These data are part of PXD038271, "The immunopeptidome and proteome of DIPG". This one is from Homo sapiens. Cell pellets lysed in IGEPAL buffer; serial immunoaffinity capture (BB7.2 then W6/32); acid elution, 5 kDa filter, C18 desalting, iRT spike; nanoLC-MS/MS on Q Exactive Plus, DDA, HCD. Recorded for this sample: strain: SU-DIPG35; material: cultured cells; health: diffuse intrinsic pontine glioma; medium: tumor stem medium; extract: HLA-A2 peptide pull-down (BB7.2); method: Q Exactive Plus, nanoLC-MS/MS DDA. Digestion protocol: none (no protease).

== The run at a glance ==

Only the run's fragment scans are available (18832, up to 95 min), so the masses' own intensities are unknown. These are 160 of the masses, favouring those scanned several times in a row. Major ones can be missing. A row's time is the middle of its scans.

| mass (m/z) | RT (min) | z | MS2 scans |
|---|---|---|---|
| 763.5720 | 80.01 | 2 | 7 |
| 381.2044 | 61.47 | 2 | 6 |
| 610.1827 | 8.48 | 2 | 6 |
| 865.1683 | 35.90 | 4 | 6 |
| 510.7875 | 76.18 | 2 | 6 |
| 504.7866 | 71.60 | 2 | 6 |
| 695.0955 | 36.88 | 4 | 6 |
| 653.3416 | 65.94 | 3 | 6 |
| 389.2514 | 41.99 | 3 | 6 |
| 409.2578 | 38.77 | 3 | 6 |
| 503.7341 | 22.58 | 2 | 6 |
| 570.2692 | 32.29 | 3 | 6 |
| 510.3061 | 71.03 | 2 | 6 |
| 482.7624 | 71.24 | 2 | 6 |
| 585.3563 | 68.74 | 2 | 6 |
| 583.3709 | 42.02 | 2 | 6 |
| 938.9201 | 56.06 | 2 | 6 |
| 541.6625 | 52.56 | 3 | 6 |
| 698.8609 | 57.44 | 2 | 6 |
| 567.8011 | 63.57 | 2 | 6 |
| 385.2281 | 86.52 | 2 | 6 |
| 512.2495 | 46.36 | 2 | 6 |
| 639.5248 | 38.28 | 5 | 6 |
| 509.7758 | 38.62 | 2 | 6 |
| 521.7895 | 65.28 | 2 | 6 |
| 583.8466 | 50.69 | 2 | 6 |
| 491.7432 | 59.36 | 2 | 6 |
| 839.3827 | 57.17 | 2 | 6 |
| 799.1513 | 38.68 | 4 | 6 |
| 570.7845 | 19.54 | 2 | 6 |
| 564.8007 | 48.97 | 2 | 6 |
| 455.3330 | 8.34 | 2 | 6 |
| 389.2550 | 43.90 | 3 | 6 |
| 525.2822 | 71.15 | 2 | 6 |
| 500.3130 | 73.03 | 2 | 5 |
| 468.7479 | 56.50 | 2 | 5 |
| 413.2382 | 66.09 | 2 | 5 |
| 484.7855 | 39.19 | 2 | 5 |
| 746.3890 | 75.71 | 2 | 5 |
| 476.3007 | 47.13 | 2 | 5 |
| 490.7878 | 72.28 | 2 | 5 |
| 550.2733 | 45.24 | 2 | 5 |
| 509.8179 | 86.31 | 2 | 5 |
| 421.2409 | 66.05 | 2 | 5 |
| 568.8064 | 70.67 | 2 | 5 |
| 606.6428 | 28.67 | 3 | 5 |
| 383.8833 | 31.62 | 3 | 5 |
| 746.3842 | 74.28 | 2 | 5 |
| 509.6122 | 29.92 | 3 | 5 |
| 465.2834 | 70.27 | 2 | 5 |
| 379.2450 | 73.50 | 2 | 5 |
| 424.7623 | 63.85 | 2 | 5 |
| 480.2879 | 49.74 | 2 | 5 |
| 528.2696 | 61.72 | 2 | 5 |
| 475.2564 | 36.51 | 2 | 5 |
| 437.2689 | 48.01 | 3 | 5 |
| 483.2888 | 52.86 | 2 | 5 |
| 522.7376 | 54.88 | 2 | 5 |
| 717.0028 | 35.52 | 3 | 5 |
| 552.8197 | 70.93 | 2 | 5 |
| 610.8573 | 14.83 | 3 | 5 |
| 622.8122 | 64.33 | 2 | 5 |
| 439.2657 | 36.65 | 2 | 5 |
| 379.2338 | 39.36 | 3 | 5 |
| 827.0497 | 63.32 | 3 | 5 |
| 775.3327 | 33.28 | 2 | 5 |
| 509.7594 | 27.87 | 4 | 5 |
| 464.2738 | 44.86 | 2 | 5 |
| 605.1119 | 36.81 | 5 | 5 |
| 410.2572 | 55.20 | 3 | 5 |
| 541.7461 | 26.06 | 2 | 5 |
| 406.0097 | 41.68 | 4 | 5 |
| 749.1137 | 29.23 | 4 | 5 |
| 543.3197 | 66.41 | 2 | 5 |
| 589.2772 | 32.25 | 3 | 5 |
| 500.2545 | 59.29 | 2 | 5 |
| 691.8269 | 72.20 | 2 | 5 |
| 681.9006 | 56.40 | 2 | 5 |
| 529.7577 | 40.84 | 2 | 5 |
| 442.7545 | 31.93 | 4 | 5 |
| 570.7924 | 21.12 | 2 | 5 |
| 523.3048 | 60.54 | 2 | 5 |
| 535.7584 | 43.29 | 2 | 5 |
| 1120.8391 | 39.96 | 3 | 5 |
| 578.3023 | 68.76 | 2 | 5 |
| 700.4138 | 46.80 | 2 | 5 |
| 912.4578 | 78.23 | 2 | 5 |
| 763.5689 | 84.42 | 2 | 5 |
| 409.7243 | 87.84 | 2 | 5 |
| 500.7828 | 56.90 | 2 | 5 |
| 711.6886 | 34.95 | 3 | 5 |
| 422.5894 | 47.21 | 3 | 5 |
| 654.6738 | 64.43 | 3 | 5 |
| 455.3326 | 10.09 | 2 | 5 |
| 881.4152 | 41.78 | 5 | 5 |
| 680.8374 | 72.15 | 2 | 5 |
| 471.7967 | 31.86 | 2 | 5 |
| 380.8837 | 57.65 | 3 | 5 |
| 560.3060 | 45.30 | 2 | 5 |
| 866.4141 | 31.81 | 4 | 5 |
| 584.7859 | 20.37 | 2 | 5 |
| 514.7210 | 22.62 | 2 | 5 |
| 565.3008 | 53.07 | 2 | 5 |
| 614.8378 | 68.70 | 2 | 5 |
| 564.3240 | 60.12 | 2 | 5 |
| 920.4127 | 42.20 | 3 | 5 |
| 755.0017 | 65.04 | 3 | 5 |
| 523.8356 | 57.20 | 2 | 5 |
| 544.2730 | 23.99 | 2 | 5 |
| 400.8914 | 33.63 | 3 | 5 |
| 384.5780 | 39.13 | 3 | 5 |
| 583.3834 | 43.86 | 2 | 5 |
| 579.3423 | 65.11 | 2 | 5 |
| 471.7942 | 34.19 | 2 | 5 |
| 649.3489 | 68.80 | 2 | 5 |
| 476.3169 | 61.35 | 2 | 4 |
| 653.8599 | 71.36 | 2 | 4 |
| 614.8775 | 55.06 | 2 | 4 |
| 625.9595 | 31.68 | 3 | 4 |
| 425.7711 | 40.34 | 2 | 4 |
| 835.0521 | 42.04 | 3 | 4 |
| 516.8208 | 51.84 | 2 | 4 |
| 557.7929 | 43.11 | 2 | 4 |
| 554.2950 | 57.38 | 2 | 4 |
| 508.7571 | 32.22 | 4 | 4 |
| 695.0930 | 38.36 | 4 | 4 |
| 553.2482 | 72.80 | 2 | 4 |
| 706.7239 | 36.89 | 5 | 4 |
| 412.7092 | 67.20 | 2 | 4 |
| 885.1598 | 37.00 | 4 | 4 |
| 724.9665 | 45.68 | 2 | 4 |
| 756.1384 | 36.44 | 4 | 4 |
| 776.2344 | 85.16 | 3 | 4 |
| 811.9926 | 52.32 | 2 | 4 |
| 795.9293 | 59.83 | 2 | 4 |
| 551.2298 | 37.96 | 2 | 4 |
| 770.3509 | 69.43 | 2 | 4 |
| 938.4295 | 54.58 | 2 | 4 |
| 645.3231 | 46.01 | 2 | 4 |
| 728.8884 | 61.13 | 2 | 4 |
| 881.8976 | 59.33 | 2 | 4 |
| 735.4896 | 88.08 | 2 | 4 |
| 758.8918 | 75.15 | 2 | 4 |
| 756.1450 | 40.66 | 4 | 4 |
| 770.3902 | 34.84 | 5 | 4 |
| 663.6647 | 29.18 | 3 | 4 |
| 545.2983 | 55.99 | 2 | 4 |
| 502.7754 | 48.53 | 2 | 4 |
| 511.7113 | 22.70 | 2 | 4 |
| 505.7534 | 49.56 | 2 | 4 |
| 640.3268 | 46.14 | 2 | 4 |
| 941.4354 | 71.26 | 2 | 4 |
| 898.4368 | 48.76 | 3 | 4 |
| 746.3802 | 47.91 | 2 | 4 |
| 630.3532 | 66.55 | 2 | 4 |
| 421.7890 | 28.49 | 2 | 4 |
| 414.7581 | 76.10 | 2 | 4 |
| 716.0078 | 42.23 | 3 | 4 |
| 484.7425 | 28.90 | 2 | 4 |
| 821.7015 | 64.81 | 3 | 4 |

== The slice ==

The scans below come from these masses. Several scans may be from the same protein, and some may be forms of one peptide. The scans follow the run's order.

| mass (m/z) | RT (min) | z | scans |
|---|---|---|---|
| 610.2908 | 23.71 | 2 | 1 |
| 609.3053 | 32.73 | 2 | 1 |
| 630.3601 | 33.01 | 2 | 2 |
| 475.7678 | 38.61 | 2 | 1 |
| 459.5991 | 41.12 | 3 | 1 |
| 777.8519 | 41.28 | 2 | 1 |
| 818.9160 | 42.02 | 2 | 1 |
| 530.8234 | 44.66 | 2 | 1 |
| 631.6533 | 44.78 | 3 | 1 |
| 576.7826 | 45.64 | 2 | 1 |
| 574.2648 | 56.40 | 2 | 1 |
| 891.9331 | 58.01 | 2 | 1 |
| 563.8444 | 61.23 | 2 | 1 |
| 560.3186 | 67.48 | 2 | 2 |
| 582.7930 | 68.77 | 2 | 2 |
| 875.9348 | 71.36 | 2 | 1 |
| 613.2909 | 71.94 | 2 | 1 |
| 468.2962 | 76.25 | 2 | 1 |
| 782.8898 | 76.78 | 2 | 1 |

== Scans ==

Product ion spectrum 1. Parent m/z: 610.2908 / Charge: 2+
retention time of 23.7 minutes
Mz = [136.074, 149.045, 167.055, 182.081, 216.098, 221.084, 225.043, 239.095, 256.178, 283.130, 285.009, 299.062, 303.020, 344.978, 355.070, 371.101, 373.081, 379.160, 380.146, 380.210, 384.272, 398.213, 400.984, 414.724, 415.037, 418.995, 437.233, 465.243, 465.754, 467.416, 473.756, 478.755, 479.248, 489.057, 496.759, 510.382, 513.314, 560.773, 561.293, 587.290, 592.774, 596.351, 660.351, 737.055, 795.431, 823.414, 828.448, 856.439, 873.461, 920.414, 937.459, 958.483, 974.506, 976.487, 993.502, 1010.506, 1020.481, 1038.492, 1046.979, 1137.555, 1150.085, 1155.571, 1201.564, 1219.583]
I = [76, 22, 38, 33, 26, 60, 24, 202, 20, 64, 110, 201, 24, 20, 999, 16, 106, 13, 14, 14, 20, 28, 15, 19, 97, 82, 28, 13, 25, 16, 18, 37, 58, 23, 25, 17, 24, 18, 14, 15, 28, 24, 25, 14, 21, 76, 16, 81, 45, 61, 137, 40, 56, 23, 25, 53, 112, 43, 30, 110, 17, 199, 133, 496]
Fragment matches: 1219.583 -> precursor, 937.459 -> b(7), 823.414 -> b(6), 136.074 -> imm(Y), 283.130 -> y(2), 974.506 -> b(8)-CH4SO, 873.461 -> b(7)-CH4SO, 182.081 -> y(1), 660.351 -> b(5), 513.314 -> b(4), 596.351 -> b(5)-CH4SO, 256.178 -> b(2), 384.272 -> b(3), 380.146 -> y(3)-NH3, 379.160 -> y(3)-H2O
Likeliest peptide: RVKEM[Oxidation]YNTY (0.99)
Source protein: Protein phosphatase EYA2 (EYA2, O00167)

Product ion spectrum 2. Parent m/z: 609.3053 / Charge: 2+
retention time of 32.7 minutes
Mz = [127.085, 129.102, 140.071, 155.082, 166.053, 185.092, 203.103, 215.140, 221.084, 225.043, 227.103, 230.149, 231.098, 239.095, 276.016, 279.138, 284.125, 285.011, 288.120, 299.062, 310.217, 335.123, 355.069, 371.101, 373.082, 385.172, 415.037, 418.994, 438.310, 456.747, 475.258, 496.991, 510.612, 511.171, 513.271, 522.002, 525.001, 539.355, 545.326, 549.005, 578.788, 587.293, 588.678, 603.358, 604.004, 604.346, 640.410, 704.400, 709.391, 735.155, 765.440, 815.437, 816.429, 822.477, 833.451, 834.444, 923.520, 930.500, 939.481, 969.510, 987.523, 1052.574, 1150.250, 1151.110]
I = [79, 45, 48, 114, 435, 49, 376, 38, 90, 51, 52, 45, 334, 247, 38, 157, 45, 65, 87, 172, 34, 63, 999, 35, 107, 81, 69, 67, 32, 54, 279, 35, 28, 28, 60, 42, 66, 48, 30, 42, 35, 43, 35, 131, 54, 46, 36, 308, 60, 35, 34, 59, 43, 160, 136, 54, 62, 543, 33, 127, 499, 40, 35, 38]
Fragment matches: 930.500 -> y(8), 987.523 -> y(9), 166.053 -> y(1), 203.103 -> a(2), 231.098 -> b(2), 704.400 -> y(6), 475.258 -> y(4), 279.138 -> y(2), 833.451 -> y(7), 603.358 -> y(5), 969.510 -> y(9)-H2O, 155.082 -> internal GP, 288.120 -> b(3), 385.172 -> b(4), 127.085 -> internal GP-CO, 923.520 -> y(9)-CH4SO, 815.437 -> y(7)-H2O, 456.747 -> y(8)-H2O 2+, 227.103 -> internal PE, 539.355 -> y(5)-CH4SO, 230.149 -> internal TK, 284.125 -> internal EGP, 816.429 -> y(7)-NH3, 1052.574 -> b(10), 215.140 -> y(2)-CH4SO, 939.481 -> b(9), 438.310 -> internal KPVL
Likeliest peptide: TEGPETKPVLM[Oxidation] (0.99)
Source protein: Transcription intermediary factor 1-beta (TRIM28, Q13263)

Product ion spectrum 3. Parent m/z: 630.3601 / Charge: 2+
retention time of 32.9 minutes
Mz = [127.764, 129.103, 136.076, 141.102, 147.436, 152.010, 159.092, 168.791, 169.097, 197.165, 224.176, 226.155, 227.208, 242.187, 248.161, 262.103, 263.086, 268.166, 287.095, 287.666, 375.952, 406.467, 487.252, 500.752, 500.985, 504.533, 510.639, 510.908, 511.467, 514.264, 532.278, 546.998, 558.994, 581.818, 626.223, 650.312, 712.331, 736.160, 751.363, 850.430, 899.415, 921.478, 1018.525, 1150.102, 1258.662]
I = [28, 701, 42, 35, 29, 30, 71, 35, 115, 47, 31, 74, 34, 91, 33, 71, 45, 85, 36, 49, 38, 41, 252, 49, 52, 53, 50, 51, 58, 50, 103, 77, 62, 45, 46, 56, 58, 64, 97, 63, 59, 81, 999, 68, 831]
Fragment matches: 1018.525 -> y(9), 487.252 -> y(4), 532.278 -> internal PAVTY, 751.363 -> y(6), 242.187 -> b(2), 268.166 -> internal PAV, 921.478 -> y(8), 262.103 -> y(2), 850.430 -> y(7), 650.312 -> y(5), 500.752 -> y(9)-H2O 2+, 136.076 -> imm(Y), 224.176 -> b(2)-H2O
Likeliest peptide: KIPAVTYPKNE (0.99)
Source protein: tRNA methyltransferase 10 homolog C (TRMT10C, Q7L0Y3)

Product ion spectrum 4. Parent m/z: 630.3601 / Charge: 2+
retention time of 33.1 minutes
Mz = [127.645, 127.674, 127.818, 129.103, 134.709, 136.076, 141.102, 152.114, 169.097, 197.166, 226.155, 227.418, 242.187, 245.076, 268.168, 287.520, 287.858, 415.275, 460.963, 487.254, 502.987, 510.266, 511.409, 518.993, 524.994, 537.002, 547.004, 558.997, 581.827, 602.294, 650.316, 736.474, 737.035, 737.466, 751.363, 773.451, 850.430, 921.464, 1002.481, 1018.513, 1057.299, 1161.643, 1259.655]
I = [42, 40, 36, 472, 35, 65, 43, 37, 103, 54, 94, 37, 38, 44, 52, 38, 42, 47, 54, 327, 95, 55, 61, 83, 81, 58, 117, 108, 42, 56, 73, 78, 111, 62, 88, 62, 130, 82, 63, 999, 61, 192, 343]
Same precursor as scan 3 and at about the same time. Recurring here: scan 3's b(2), y(4), y(5), y(6), y(7), y(8) and y(9).
Fragment matches: 1018.513 -> y(9), 487.254 -> y(4), 850.430 -> y(7), 751.363 -> y(6), 921.464 -> y(8), 650.316 -> y(5), 136.076 -> imm(Y), 773.451 -> b(7), 268.168 -> internal PAV, 245.076 -> y(2)-NH3, 242.187 -> b(2)
Likeliest peptide: KIPAVTYPKNE (0.99)
Source protein: tRNA methyltransferase 10 homolog C (TRMT10C, Q7L0Y3)

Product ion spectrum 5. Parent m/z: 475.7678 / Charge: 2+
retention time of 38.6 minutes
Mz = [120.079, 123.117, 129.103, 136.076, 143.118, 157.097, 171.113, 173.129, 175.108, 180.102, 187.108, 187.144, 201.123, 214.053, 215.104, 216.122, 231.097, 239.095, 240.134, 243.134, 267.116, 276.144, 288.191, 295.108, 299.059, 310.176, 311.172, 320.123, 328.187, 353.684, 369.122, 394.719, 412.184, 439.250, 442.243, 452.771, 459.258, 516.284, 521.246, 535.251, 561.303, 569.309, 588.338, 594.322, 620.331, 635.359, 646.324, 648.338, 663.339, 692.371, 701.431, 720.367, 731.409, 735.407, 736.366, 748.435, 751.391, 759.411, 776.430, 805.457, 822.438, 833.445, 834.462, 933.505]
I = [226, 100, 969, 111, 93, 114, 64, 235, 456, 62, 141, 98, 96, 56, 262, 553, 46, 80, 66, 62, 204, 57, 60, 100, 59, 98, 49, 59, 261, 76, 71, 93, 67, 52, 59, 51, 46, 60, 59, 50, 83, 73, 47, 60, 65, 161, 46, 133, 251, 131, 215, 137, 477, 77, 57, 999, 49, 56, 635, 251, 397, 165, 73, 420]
Fragment matches: 748.435 -> a(7), 776.430 -> b(7), 175.108 -> y(2), 822.438 -> y(8), 663.339 -> b(6), 805.457 -> a(8), 120.079 -> imm(F), 833.445 -> b(8), 157.097 -> y(2)-H2O, 735.407 -> y(7), 516.284 -> b(5), 288.191 -> y(3), 320.123 -> internal DGF, 759.411 -> b(7)-NH3, 459.258 -> b(4), 646.324 -> b(6)-NH3
Likeliest peptide: KSKDGFLGV (0.99)
Source protein: Selenoprotein N (SELENON, Q9NZV5)

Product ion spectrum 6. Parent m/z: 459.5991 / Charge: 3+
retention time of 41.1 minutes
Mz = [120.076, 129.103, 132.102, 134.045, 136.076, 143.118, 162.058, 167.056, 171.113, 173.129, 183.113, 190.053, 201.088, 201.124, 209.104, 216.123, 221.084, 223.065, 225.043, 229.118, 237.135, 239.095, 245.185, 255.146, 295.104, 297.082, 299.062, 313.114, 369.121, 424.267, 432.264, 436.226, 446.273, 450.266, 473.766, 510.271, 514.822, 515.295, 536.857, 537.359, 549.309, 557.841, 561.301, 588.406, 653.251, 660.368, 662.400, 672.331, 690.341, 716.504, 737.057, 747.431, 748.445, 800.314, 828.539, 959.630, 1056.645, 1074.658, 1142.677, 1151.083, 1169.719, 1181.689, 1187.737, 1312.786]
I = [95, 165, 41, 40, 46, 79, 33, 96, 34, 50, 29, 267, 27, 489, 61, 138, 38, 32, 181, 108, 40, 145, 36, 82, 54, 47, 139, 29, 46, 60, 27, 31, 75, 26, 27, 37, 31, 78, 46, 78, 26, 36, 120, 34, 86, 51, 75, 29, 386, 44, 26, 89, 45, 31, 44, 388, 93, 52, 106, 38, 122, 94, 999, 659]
Fragment matches: 1187.737 -> y(11), 959.630 -> y(9), 190.053 -> b(1), 1169.719 -> y(11)-H2O, 1181.689 -> b(11)-CH4SO, 536.857 -> y(10) 2+, 716.504 -> y(6), 132.102 -> y(1), 245.185 -> y(2), 588.406 -> y(5), 162.058 -> a(1)
Likeliest peptide: [Acetyl]-M[Oxidation]DLSGVKKKSLL (0.99)
Source protein: RNA-binding protein with serine-rich domain 1 (RNPS1, Q15287)

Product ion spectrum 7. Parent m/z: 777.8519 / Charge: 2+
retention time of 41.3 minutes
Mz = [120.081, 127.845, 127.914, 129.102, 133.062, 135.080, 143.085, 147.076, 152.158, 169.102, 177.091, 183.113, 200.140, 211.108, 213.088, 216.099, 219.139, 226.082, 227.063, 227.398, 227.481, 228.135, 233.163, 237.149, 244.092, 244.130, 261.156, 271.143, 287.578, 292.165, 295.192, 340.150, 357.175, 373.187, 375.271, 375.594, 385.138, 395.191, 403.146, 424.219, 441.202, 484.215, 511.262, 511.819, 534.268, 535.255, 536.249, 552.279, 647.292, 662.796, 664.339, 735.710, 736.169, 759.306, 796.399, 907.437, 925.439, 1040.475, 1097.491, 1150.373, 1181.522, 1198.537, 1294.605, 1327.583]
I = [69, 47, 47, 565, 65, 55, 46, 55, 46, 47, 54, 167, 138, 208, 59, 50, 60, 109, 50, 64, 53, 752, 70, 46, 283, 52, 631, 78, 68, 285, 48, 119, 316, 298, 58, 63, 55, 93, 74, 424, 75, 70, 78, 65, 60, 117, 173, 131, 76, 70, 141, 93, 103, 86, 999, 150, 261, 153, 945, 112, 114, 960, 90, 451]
Fragment matches: 796.399 -> y(6), 1198.537 -> y(10), 1097.491 -> y(9), 228.135 -> b(2), 261.156 -> y(2), 1327.583 -> y(11), 424.219 -> y(3), 357.175 -> b(3), 373.187 -> internal PFQ, 292.165 -> internal YK, 244.092 -> internal NE, 925.439 -> y(7), 211.108 -> b(2)-NH3, 536.249 -> internal PFQY, 1040.475 -> y(8), 907.437 -> y(7)-H2O, 200.140 -> a(2), 552.279 -> y(4), 340.150 -> b(3)-NH3, 535.255 -> y(4)-NH3, 1181.522 -> y(10)-NH3, 226.082 -> internal NE-H2O, 441.202 -> b(4)-NH3, 403.146 -> internal ETGD, 120.081 -> imm(F), 133.062 -> y(1), 534.268 -> y(4)-H2O, 244.130 -> y(2)-NH3, 216.099 -> internal NE-CO
Likeliest peptide: LNETGDEPFQYKN (0.99)
Source protein: Glutamine synthetase (GLUL, P15104)

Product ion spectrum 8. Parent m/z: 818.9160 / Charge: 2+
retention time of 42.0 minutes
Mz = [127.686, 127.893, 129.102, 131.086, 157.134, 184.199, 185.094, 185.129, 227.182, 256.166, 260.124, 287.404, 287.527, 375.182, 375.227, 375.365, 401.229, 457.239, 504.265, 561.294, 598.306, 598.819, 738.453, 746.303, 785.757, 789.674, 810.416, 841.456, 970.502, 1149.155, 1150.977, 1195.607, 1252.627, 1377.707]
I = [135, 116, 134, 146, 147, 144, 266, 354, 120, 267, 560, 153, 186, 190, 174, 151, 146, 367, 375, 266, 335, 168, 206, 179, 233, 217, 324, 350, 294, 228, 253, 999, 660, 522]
Fragment matches: 1195.607 -> y(13), 1252.627 -> y(14), 260.124 -> y(3), 1377.707 -> b(15), 185.129 -> b(2), 841.456 -> y(9), 598.306 -> y(13) 2+, 810.416 -> precursor-NH3 2+, 970.502 -> y(10), 256.166 -> b(3), 185.094 -> internal SP, 157.134 -> a(2)
Likeliest peptide: ALAEGPGAEGPRLASPSG (0.90)
Source protein: Transcription intermediary factor 1-beta (TRIM28, Q13263)

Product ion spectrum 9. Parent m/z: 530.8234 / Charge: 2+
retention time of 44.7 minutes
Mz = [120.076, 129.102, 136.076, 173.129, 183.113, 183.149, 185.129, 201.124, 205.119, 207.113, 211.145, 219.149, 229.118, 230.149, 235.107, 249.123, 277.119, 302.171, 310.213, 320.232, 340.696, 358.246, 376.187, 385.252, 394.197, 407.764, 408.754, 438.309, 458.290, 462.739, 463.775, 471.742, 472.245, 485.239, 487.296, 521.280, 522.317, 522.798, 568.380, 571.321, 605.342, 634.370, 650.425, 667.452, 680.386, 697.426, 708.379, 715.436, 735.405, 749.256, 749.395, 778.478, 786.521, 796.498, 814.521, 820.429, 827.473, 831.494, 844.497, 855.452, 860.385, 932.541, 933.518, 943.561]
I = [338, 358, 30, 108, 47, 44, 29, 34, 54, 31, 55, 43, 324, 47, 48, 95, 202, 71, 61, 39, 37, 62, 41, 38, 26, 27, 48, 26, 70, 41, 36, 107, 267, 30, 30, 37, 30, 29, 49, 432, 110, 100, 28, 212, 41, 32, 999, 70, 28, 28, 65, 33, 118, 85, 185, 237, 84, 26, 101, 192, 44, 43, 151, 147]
Fragment matches: 229.118 -> y(2)-H2O, 667.452 -> b(6), 814.521 -> b(7), 943.561 -> b(8), 786.521 -> a(7), 796.498 -> b(7)-H2O, 358.246 -> b(3), 310.213 -> internal PIV, 568.380 -> b(5), 230.149 -> b(2), 219.149 -> b(4)-H2O 2+, 932.541 -> y(8), 376.187 -> y(3)-H2O, 463.775 -> b(8)-NH3 2+, 522.317 -> precursor-NH3 2+, 650.425 -> b(6)-NH3, 407.764 -> b(7) 2+, 438.309 -> internal KPIV, 394.197 -> y(3), 831.494 -> y(7)
Likeliest peptide: KTKPIVFEV (0.99)
Source protein: Kinesin-like protein KIF1B (KIF1B, O60333)

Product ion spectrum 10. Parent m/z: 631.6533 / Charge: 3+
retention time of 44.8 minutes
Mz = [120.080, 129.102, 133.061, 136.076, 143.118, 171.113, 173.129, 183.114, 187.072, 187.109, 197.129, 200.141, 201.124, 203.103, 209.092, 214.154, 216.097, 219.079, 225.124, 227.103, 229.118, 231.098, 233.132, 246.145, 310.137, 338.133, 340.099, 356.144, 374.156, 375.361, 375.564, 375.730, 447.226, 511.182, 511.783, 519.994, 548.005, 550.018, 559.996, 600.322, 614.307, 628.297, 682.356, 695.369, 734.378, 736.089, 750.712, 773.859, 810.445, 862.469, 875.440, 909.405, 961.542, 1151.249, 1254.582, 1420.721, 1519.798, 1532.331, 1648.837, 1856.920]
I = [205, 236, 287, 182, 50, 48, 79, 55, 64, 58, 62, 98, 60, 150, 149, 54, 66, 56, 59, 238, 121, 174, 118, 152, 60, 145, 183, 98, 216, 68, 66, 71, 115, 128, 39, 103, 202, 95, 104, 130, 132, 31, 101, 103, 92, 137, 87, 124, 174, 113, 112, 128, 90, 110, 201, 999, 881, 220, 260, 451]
Fragment matches: 1420.721 -> y(14), 1519.798 -> y(15), 1648.837 -> y(16), 227.103 -> b(2)-H2O, 374.156 -> b(3), 862.469 -> y(8), 875.440 -> y(17) 2+, 682.356 -> y(13) 2+, 356.144 -> b(3)-H2O, 734.378 -> y(7), 961.542 -> y(9), 171.113 -> y(2)-H2O
Likeliest peptide: [Acetyl]-TTEVGSVSEVKKDSSQLG (0.90)
Source protein: Band 4.1-like protein 2 (EPB41L2, O43491)

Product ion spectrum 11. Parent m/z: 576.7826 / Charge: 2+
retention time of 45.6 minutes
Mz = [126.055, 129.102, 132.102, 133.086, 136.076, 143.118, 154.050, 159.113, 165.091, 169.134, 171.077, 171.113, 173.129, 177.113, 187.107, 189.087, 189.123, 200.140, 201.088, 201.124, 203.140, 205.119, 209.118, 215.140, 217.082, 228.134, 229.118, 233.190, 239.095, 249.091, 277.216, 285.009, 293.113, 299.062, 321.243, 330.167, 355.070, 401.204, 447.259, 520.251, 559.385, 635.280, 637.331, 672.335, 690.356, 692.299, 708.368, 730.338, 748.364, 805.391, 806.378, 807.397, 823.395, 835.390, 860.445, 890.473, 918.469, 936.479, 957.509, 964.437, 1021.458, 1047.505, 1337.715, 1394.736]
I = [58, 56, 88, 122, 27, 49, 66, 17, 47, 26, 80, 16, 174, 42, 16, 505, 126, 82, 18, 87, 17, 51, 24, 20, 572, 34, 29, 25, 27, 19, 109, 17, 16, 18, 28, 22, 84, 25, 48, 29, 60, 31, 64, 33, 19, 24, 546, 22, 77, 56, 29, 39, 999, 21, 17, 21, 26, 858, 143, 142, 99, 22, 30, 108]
Fragment matches: 823.395 -> y(7), 936.479 -> y(8), 217.082 -> b(2), 708.368 -> y(6), 189.087 -> a(2), 964.437 -> b(8), 189.123 -> y(2), 1021.458 -> b(9), 132.102 -> y(1), 201.124 -> internal ID-CO, 637.331 -> y(5), 805.391 -> y(7)-H2O, 807.397 -> a(7), 672.335 -> b(6), 520.251 -> internal ARYE, 229.118 -> internal ID, 136.076 -> imm(Y), 918.469 -> y(8)-H2O, 1047.505 -> y(9)-H2O, 330.167 -> b(3), 835.390 -> b(7), 690.356 -> y(6)-H2O, 171.113 -> y(2)-H2O, 293.113 -> internal YE
Likeliest peptide: SEIDARYEGL (0.99)
Source protein: Protein mab-21-like 2 (MAB21L2, Q9Y586)

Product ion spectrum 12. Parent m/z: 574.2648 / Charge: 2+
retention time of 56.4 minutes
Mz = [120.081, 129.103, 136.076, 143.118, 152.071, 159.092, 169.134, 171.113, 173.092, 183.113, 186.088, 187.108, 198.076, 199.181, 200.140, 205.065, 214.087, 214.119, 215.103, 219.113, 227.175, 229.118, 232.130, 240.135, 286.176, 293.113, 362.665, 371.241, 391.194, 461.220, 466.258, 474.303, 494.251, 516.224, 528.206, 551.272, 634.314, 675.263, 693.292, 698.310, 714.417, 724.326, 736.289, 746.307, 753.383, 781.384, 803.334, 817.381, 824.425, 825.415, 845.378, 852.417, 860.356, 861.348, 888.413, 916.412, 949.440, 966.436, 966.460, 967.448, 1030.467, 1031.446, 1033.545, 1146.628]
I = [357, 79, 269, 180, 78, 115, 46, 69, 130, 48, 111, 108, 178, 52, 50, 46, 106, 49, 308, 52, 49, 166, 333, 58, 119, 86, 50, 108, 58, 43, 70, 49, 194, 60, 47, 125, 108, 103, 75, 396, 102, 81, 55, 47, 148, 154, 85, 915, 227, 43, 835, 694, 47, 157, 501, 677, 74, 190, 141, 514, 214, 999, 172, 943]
Fragment matches: 817.381 -> a(7), 845.378 -> b(7), 852.417 -> b(8)-CH4SO, 916.412 -> b(8), 698.310 -> b(6), 120.081 -> imm(F), 232.130 -> y(2), 215.103 -> y(2)-NH3, 1030.467 -> b(9), 494.251 -> b(4), 143.118 -> a(2), 781.384 -> b(7)-CH4SO, 966.460 -> b(9)-CH4SO, 551.272 -> b(5), 159.092 -> imm(W), 634.314 -> b(6)-CH4SO, 466.258 -> a(4), 171.113 -> b(2), 214.119 -> y(2)-H2O, 528.206 -> internal WHGM[Oxidation]
Likeliest peptide: GLWHGM[Oxidation]FANV (0.99)
Source protein: Disco-interacting protein 2 homolog B (DIP2B, Q9P265)

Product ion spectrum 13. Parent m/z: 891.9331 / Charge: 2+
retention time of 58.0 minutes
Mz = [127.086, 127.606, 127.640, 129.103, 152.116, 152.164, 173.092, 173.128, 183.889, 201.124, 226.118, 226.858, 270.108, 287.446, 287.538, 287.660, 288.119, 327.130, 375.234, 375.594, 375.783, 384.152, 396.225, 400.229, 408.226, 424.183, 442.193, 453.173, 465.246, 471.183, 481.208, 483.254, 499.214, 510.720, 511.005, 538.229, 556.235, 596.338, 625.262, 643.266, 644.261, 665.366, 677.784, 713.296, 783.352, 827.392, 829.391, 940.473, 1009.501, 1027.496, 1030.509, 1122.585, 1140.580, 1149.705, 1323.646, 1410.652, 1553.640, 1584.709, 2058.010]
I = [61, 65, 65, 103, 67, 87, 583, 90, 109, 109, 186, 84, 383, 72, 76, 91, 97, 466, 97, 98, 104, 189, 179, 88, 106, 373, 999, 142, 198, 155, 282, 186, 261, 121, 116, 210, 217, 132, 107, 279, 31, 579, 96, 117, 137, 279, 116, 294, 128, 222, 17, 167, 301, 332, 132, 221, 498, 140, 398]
Fragment matches: 442.193 -> y(5), 173.092 -> y(2), 665.366 -> b(8)-H2O, 327.130 -> y(4)-H2O, 270.108 -> y(3)-H2O, 424.183 -> y(5)-H2O, 1140.580 -> b(12), 481.208 -> y(6)-H2O, 643.266 -> y(8), 499.214 -> y(6), 1027.496 -> b(11), 1410.652 -> y(16)-H2O, 556.235 -> y(7), 538.229 -> y(7)-H2O, 465.246 -> b(6)-H2O, 483.254 -> b(6), 226.118 -> internal PGA, 396.225 -> internal PGAGL, 1122.585 -> b(12)-H2O, 1323.646 -> b(15)-H2O, 596.338 -> b(7), 1009.501 -> b(11)-H2O, 201.124 -> b(2), 625.262 -> y(8)-H2O, 408.226 -> b(5)-H2O, 288.119 -> y(3), 173.128 -> a(2)
Likeliest peptide: SLPGAGLSSQELSGGPGDGP (0.99)
Source protein: Transcription intermediary factor 1-beta (TRIM28, Q13263)

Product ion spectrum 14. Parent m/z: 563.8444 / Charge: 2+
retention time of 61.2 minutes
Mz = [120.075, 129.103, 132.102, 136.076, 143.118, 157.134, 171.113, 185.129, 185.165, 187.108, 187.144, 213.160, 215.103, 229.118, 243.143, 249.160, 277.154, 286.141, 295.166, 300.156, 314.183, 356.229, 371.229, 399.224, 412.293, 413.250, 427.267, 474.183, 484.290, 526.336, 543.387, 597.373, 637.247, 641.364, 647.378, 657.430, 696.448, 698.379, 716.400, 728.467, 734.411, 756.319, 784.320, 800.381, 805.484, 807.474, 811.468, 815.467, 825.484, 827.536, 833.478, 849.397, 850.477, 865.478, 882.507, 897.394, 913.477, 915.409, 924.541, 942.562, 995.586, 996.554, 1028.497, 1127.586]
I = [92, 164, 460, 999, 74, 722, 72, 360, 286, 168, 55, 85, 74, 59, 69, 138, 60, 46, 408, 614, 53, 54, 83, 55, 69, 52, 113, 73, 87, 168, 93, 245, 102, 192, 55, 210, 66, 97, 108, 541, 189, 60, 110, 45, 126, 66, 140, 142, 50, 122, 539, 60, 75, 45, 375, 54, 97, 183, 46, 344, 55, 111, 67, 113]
Fragment matches: 157.134 -> a(2), 300.156 -> b(3), 728.467 -> y(7), 132.102 -> y(1), 882.507 -> b(9), 185.129 -> b(2), 942.562 -> y(9), 657.430 -> y(6), 827.536 -> y(8), 427.267 -> internal ANKI, 543.387 -> y(5), 371.229 -> a(4), 412.293 -> internal KIGI, 807.474 -> b(8)-H2O, 995.586 -> b(10), 399.224 -> b(4), 356.229 -> internal NKI, 314.183 -> internal ANK, 413.250 -> b(8) 2+, 825.484 -> b(8), 286.141 -> internal DVA, 865.478 -> b(9)-NH3
Likeliest peptide: ALDVANKIGII (0.99)
Source protein: Large ribosomal subunit protein uL23 (RPL23A, P62750)
Another precursor seems to contribute: VLDDKDYFL (2+), giving 213.160 -> b(2), 800.381 -> y(6), 849.397 -> b(7), 915.409 -> y(7), 1028.497 -> y(8)

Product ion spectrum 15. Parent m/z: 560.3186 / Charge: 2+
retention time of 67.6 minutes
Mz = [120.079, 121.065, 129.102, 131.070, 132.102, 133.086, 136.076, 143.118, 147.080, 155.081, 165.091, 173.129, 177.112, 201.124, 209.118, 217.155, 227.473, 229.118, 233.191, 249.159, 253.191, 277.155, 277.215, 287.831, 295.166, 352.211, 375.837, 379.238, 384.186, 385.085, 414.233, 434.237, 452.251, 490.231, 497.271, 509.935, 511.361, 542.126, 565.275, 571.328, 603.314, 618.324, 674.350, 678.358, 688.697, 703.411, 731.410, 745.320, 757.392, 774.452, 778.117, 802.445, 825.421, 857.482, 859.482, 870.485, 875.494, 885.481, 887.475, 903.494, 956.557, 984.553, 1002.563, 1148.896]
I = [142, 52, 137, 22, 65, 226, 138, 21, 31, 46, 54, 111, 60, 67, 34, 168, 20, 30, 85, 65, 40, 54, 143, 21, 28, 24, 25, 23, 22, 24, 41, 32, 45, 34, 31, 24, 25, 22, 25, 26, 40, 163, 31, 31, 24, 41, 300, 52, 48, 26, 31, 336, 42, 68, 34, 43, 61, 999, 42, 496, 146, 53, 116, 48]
Fragment matches: 885.481 -> b(9)-H2O, 903.494 -> b(9), 802.445 -> b(8), 731.410 -> b(7), 217.155 -> y(2), 618.324 -> b(6), 120.079 -> imm(F), 1002.563 -> b(10), 173.129 -> internal TV-CO, 201.124 -> internal TV, 875.494 -> a(9), 984.553 -> b(10)-H2O, 452.251 -> b(9) 2+, 414.233 -> b(4), 703.411 -> a(7), 774.452 -> a(8)
Likeliest peptide: KLGDFGLATVV (0.99)
Source protein: Serine/threonine-protein kinase DCLK2 (DCLK2, Q8N568)

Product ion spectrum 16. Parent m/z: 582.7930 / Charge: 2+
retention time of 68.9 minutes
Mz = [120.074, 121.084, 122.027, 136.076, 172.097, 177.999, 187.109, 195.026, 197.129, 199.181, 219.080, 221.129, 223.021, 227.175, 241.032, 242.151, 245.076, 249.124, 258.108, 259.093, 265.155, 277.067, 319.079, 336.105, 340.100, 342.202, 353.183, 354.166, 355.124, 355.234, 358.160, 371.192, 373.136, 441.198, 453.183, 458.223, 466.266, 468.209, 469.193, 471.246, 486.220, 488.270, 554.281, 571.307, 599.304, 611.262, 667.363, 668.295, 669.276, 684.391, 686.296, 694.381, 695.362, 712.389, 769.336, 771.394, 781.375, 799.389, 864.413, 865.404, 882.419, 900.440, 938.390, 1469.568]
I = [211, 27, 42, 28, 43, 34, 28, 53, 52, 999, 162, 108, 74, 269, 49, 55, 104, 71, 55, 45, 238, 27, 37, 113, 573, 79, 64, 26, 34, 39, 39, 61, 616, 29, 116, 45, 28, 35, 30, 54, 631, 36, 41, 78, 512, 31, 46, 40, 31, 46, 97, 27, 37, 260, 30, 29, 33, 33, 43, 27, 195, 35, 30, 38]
Fragment matches: 265.155 -> y(2), 882.419 -> b(8)-H2O, 686.296 -> b(6), 353.183 -> b(3)-H2O, 371.192 -> b(3), 242.151 -> b(2), 668.295 -> b(6)-H2O, 900.440 -> b(8), 799.389 -> b(7), 781.375 -> b(7)-H2O, 669.276 -> b(6)-NH3, 611.262 -> b(5)-H2O, 771.394 -> a(7), 354.166 -> b(3)-NH3
Likeliest peptide: QLEEEGITFV (0.90)
Source protein: SEC14-like protein 1 (SEC14L1, Q92503)

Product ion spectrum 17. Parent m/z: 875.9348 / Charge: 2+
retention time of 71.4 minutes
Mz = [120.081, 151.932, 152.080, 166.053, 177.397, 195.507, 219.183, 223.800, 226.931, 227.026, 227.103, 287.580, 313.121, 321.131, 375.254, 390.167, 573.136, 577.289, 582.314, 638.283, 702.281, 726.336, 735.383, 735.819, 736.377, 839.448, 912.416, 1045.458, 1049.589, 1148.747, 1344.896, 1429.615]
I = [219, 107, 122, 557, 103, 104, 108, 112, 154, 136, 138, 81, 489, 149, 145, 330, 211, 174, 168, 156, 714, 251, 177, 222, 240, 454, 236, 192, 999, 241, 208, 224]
Fragment matches: 1049.589 -> b(9), 702.281 -> y(5), 166.053 -> y(1), 313.121 -> y(2), 839.448 -> b(7), 390.167 -> internal PYE, 912.416 -> y(7), 120.081 -> imm(F), 582.314 -> internal PELLE, 638.283 -> y(5)-CH4SO, 227.103 -> internal EP
Likeliest peptide: KEPELLEPIPYEFM[Oxidation] (0.90)
Source protein: Large ribosomal subunit protein eL21 (RPL21, P46778)

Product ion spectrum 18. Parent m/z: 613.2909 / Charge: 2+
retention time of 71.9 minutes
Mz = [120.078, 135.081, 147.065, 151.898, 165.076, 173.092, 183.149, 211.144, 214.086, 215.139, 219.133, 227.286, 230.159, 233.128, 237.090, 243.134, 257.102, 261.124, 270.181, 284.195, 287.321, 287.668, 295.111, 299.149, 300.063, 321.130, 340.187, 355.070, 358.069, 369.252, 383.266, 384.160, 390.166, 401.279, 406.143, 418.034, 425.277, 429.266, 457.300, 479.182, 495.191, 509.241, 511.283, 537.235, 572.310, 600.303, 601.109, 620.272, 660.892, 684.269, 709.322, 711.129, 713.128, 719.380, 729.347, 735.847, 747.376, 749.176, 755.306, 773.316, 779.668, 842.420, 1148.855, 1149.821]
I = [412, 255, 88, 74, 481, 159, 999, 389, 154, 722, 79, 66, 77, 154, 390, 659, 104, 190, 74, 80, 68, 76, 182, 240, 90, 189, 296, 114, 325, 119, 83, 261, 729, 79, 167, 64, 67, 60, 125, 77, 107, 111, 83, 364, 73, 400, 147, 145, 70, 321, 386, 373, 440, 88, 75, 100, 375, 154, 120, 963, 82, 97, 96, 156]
Fragment matches: 773.316 -> y(6), 390.166 -> internal PYE, 215.139 -> a(2), 243.134 -> b(2), 600.303 -> internal PIPYE, 237.090 -> y(2), 709.322 -> y(6)-CH4SO, 747.376 -> internal PIPYEF, 537.235 -> internal PYEF, 684.269 -> internal PYEFM[Oxidation], 340.187 -> b(3), 384.160 -> y(3), 173.092 -> y(2)-CH4SO, 755.306 -> y(6)-H2O, 495.191 -> y(4)-H2O, 842.420 -> b(7)
Likeliest peptide: LEPIPYEFM[Oxidation]A (0.99)
Source protein: Large ribosomal subunit protein eL21 (RPL21, P46778)

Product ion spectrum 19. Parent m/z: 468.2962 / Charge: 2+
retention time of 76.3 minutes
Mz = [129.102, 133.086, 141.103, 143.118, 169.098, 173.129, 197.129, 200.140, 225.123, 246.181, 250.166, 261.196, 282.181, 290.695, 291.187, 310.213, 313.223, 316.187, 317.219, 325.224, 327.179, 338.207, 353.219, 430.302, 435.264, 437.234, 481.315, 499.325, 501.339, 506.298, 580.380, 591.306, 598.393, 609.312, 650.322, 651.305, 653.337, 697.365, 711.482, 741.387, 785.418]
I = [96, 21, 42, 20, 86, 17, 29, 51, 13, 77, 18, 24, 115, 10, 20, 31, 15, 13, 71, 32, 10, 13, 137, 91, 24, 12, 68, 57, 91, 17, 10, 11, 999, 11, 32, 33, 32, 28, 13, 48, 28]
Fragment matches: 598.393 -> y(6), 353.219 -> internal PALA, 282.181 -> internal IPA, 430.302 -> y(4), 501.339 -> y(5), 169.098 -> internal PA, 246.181 -> y(2), 317.219 -> y(3), 481.315 -> internal PALAK, 200.140 -> internal AK, 141.103 -> internal PA-CO, 310.213 -> a(3), 197.129 -> a(2), 435.264 -> b(4), 291.187 -> y(6)-NH3 2+, 506.298 -> b(5), 313.223 -> internal LAK, 225.123 -> b(2), 338.207 -> b(3), 711.482 -> y(7)
Likeliest peptide: [Gln->pyro-Glu]-QLIPALAKV (0.99)
Source protein: Protein phosphatase EYA2 (EYA2, O00167) (or a close relative)

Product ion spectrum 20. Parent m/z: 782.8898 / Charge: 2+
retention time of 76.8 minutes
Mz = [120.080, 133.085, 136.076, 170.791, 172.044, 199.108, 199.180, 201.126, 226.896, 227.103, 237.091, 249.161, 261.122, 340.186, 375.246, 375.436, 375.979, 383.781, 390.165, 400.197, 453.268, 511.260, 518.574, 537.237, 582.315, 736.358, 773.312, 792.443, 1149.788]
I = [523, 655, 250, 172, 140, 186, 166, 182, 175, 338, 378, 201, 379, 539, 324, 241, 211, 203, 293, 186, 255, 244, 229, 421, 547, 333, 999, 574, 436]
Fragment matches: 773.312 -> y(6), 792.443 -> b(7), 582.315 -> b(5), 340.186 -> b(3), 120.080 -> imm(F), 537.237 -> internal PYEF, 261.122 -> internal PY, 237.091 -> y(2), 227.103 -> b(2), 390.165 -> internal PYE, 453.268 -> b(4), 136.076 -> imm(Y), 199.108 -> a(2)
Likeliest peptide: PELLEPIPYEFM[Oxidation]A (0.99)
Source protein: Large ribosomal subunit protein eL21 (RPL21, P46778)

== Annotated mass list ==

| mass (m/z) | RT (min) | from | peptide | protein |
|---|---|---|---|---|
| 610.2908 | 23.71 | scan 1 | RVKEM[Oxidation]YNTY | EYA2 |
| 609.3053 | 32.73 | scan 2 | TEGPETKPVLM[Oxidation] | TRIM28 |
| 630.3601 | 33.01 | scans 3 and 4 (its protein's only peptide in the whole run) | KIPAVTYPKNE | TRMT10C (rests on one peptide) |
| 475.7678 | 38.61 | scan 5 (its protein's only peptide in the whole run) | KSKDGFLGV | SELENON (rests on one peptide) |
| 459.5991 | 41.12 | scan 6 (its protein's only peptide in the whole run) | [Acetyl]-M[Oxidation]DLSGVKKKSLL | RNPS1 (rests on one peptide) |
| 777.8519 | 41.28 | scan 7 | LNETGDEPFQYKN | GLUL |
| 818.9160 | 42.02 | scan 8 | ALAEGPGAEGPRLASPSG | TRIM28 |
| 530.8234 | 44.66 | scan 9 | KTKPIVFEV | KIF1B |
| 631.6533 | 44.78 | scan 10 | [Acetyl]-TTEVGSVSEVKKDSSQLG | EPB41L2 |
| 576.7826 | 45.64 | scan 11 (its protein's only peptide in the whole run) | SEIDARYEGL | MAB21L2 (rests on one peptide) |
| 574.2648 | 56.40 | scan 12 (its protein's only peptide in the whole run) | GLWHGM[Oxidation]FANV | DIP2B (rests on one peptide) |
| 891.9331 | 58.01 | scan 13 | SLPGAGLSSQELSGGPGDGP | TRIM28 |
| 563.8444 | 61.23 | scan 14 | ALDVANKIGII | RPL23A |
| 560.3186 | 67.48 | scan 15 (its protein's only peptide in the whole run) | KLGDFGLATVV | DCLK2 (rests on one peptide) |
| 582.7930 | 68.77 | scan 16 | QLEEEGITFV | SEC14L1 |
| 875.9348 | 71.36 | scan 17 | KEPELLEPIPYEFM[Oxidation] | RPL21 |
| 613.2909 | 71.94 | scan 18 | LEPIPYEFM[Oxidation]A | RPL21 |
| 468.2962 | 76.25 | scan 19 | [Gln->pyro-Glu]-QLIPALAKV | EYA2 (or a close relative) |
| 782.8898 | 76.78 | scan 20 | PELLEPIPYEFM[Oxidation]A | RPL21 |

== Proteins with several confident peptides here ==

- Scans 1 and 19: 2 peptides of Protein phosphatase EYA2 (EYA2, O00167). These scans cover residues 386-394 and 450-458 of its 538 residues. 1 of the peptides could also come from a close relative.
- Scans 2, 8 and 13: 3 peptides of Transcription intermediary factor 1-beta (TRIM28, Q13263). These scans cover residues 569-597 and 816-835 of its 835 residues.
- Scans 17, 18 and 20: 3 peptides of Large ribosomal subunit protein eL21 (RPL21, P46778). These scans cover residues 146-160 of its 160 residues.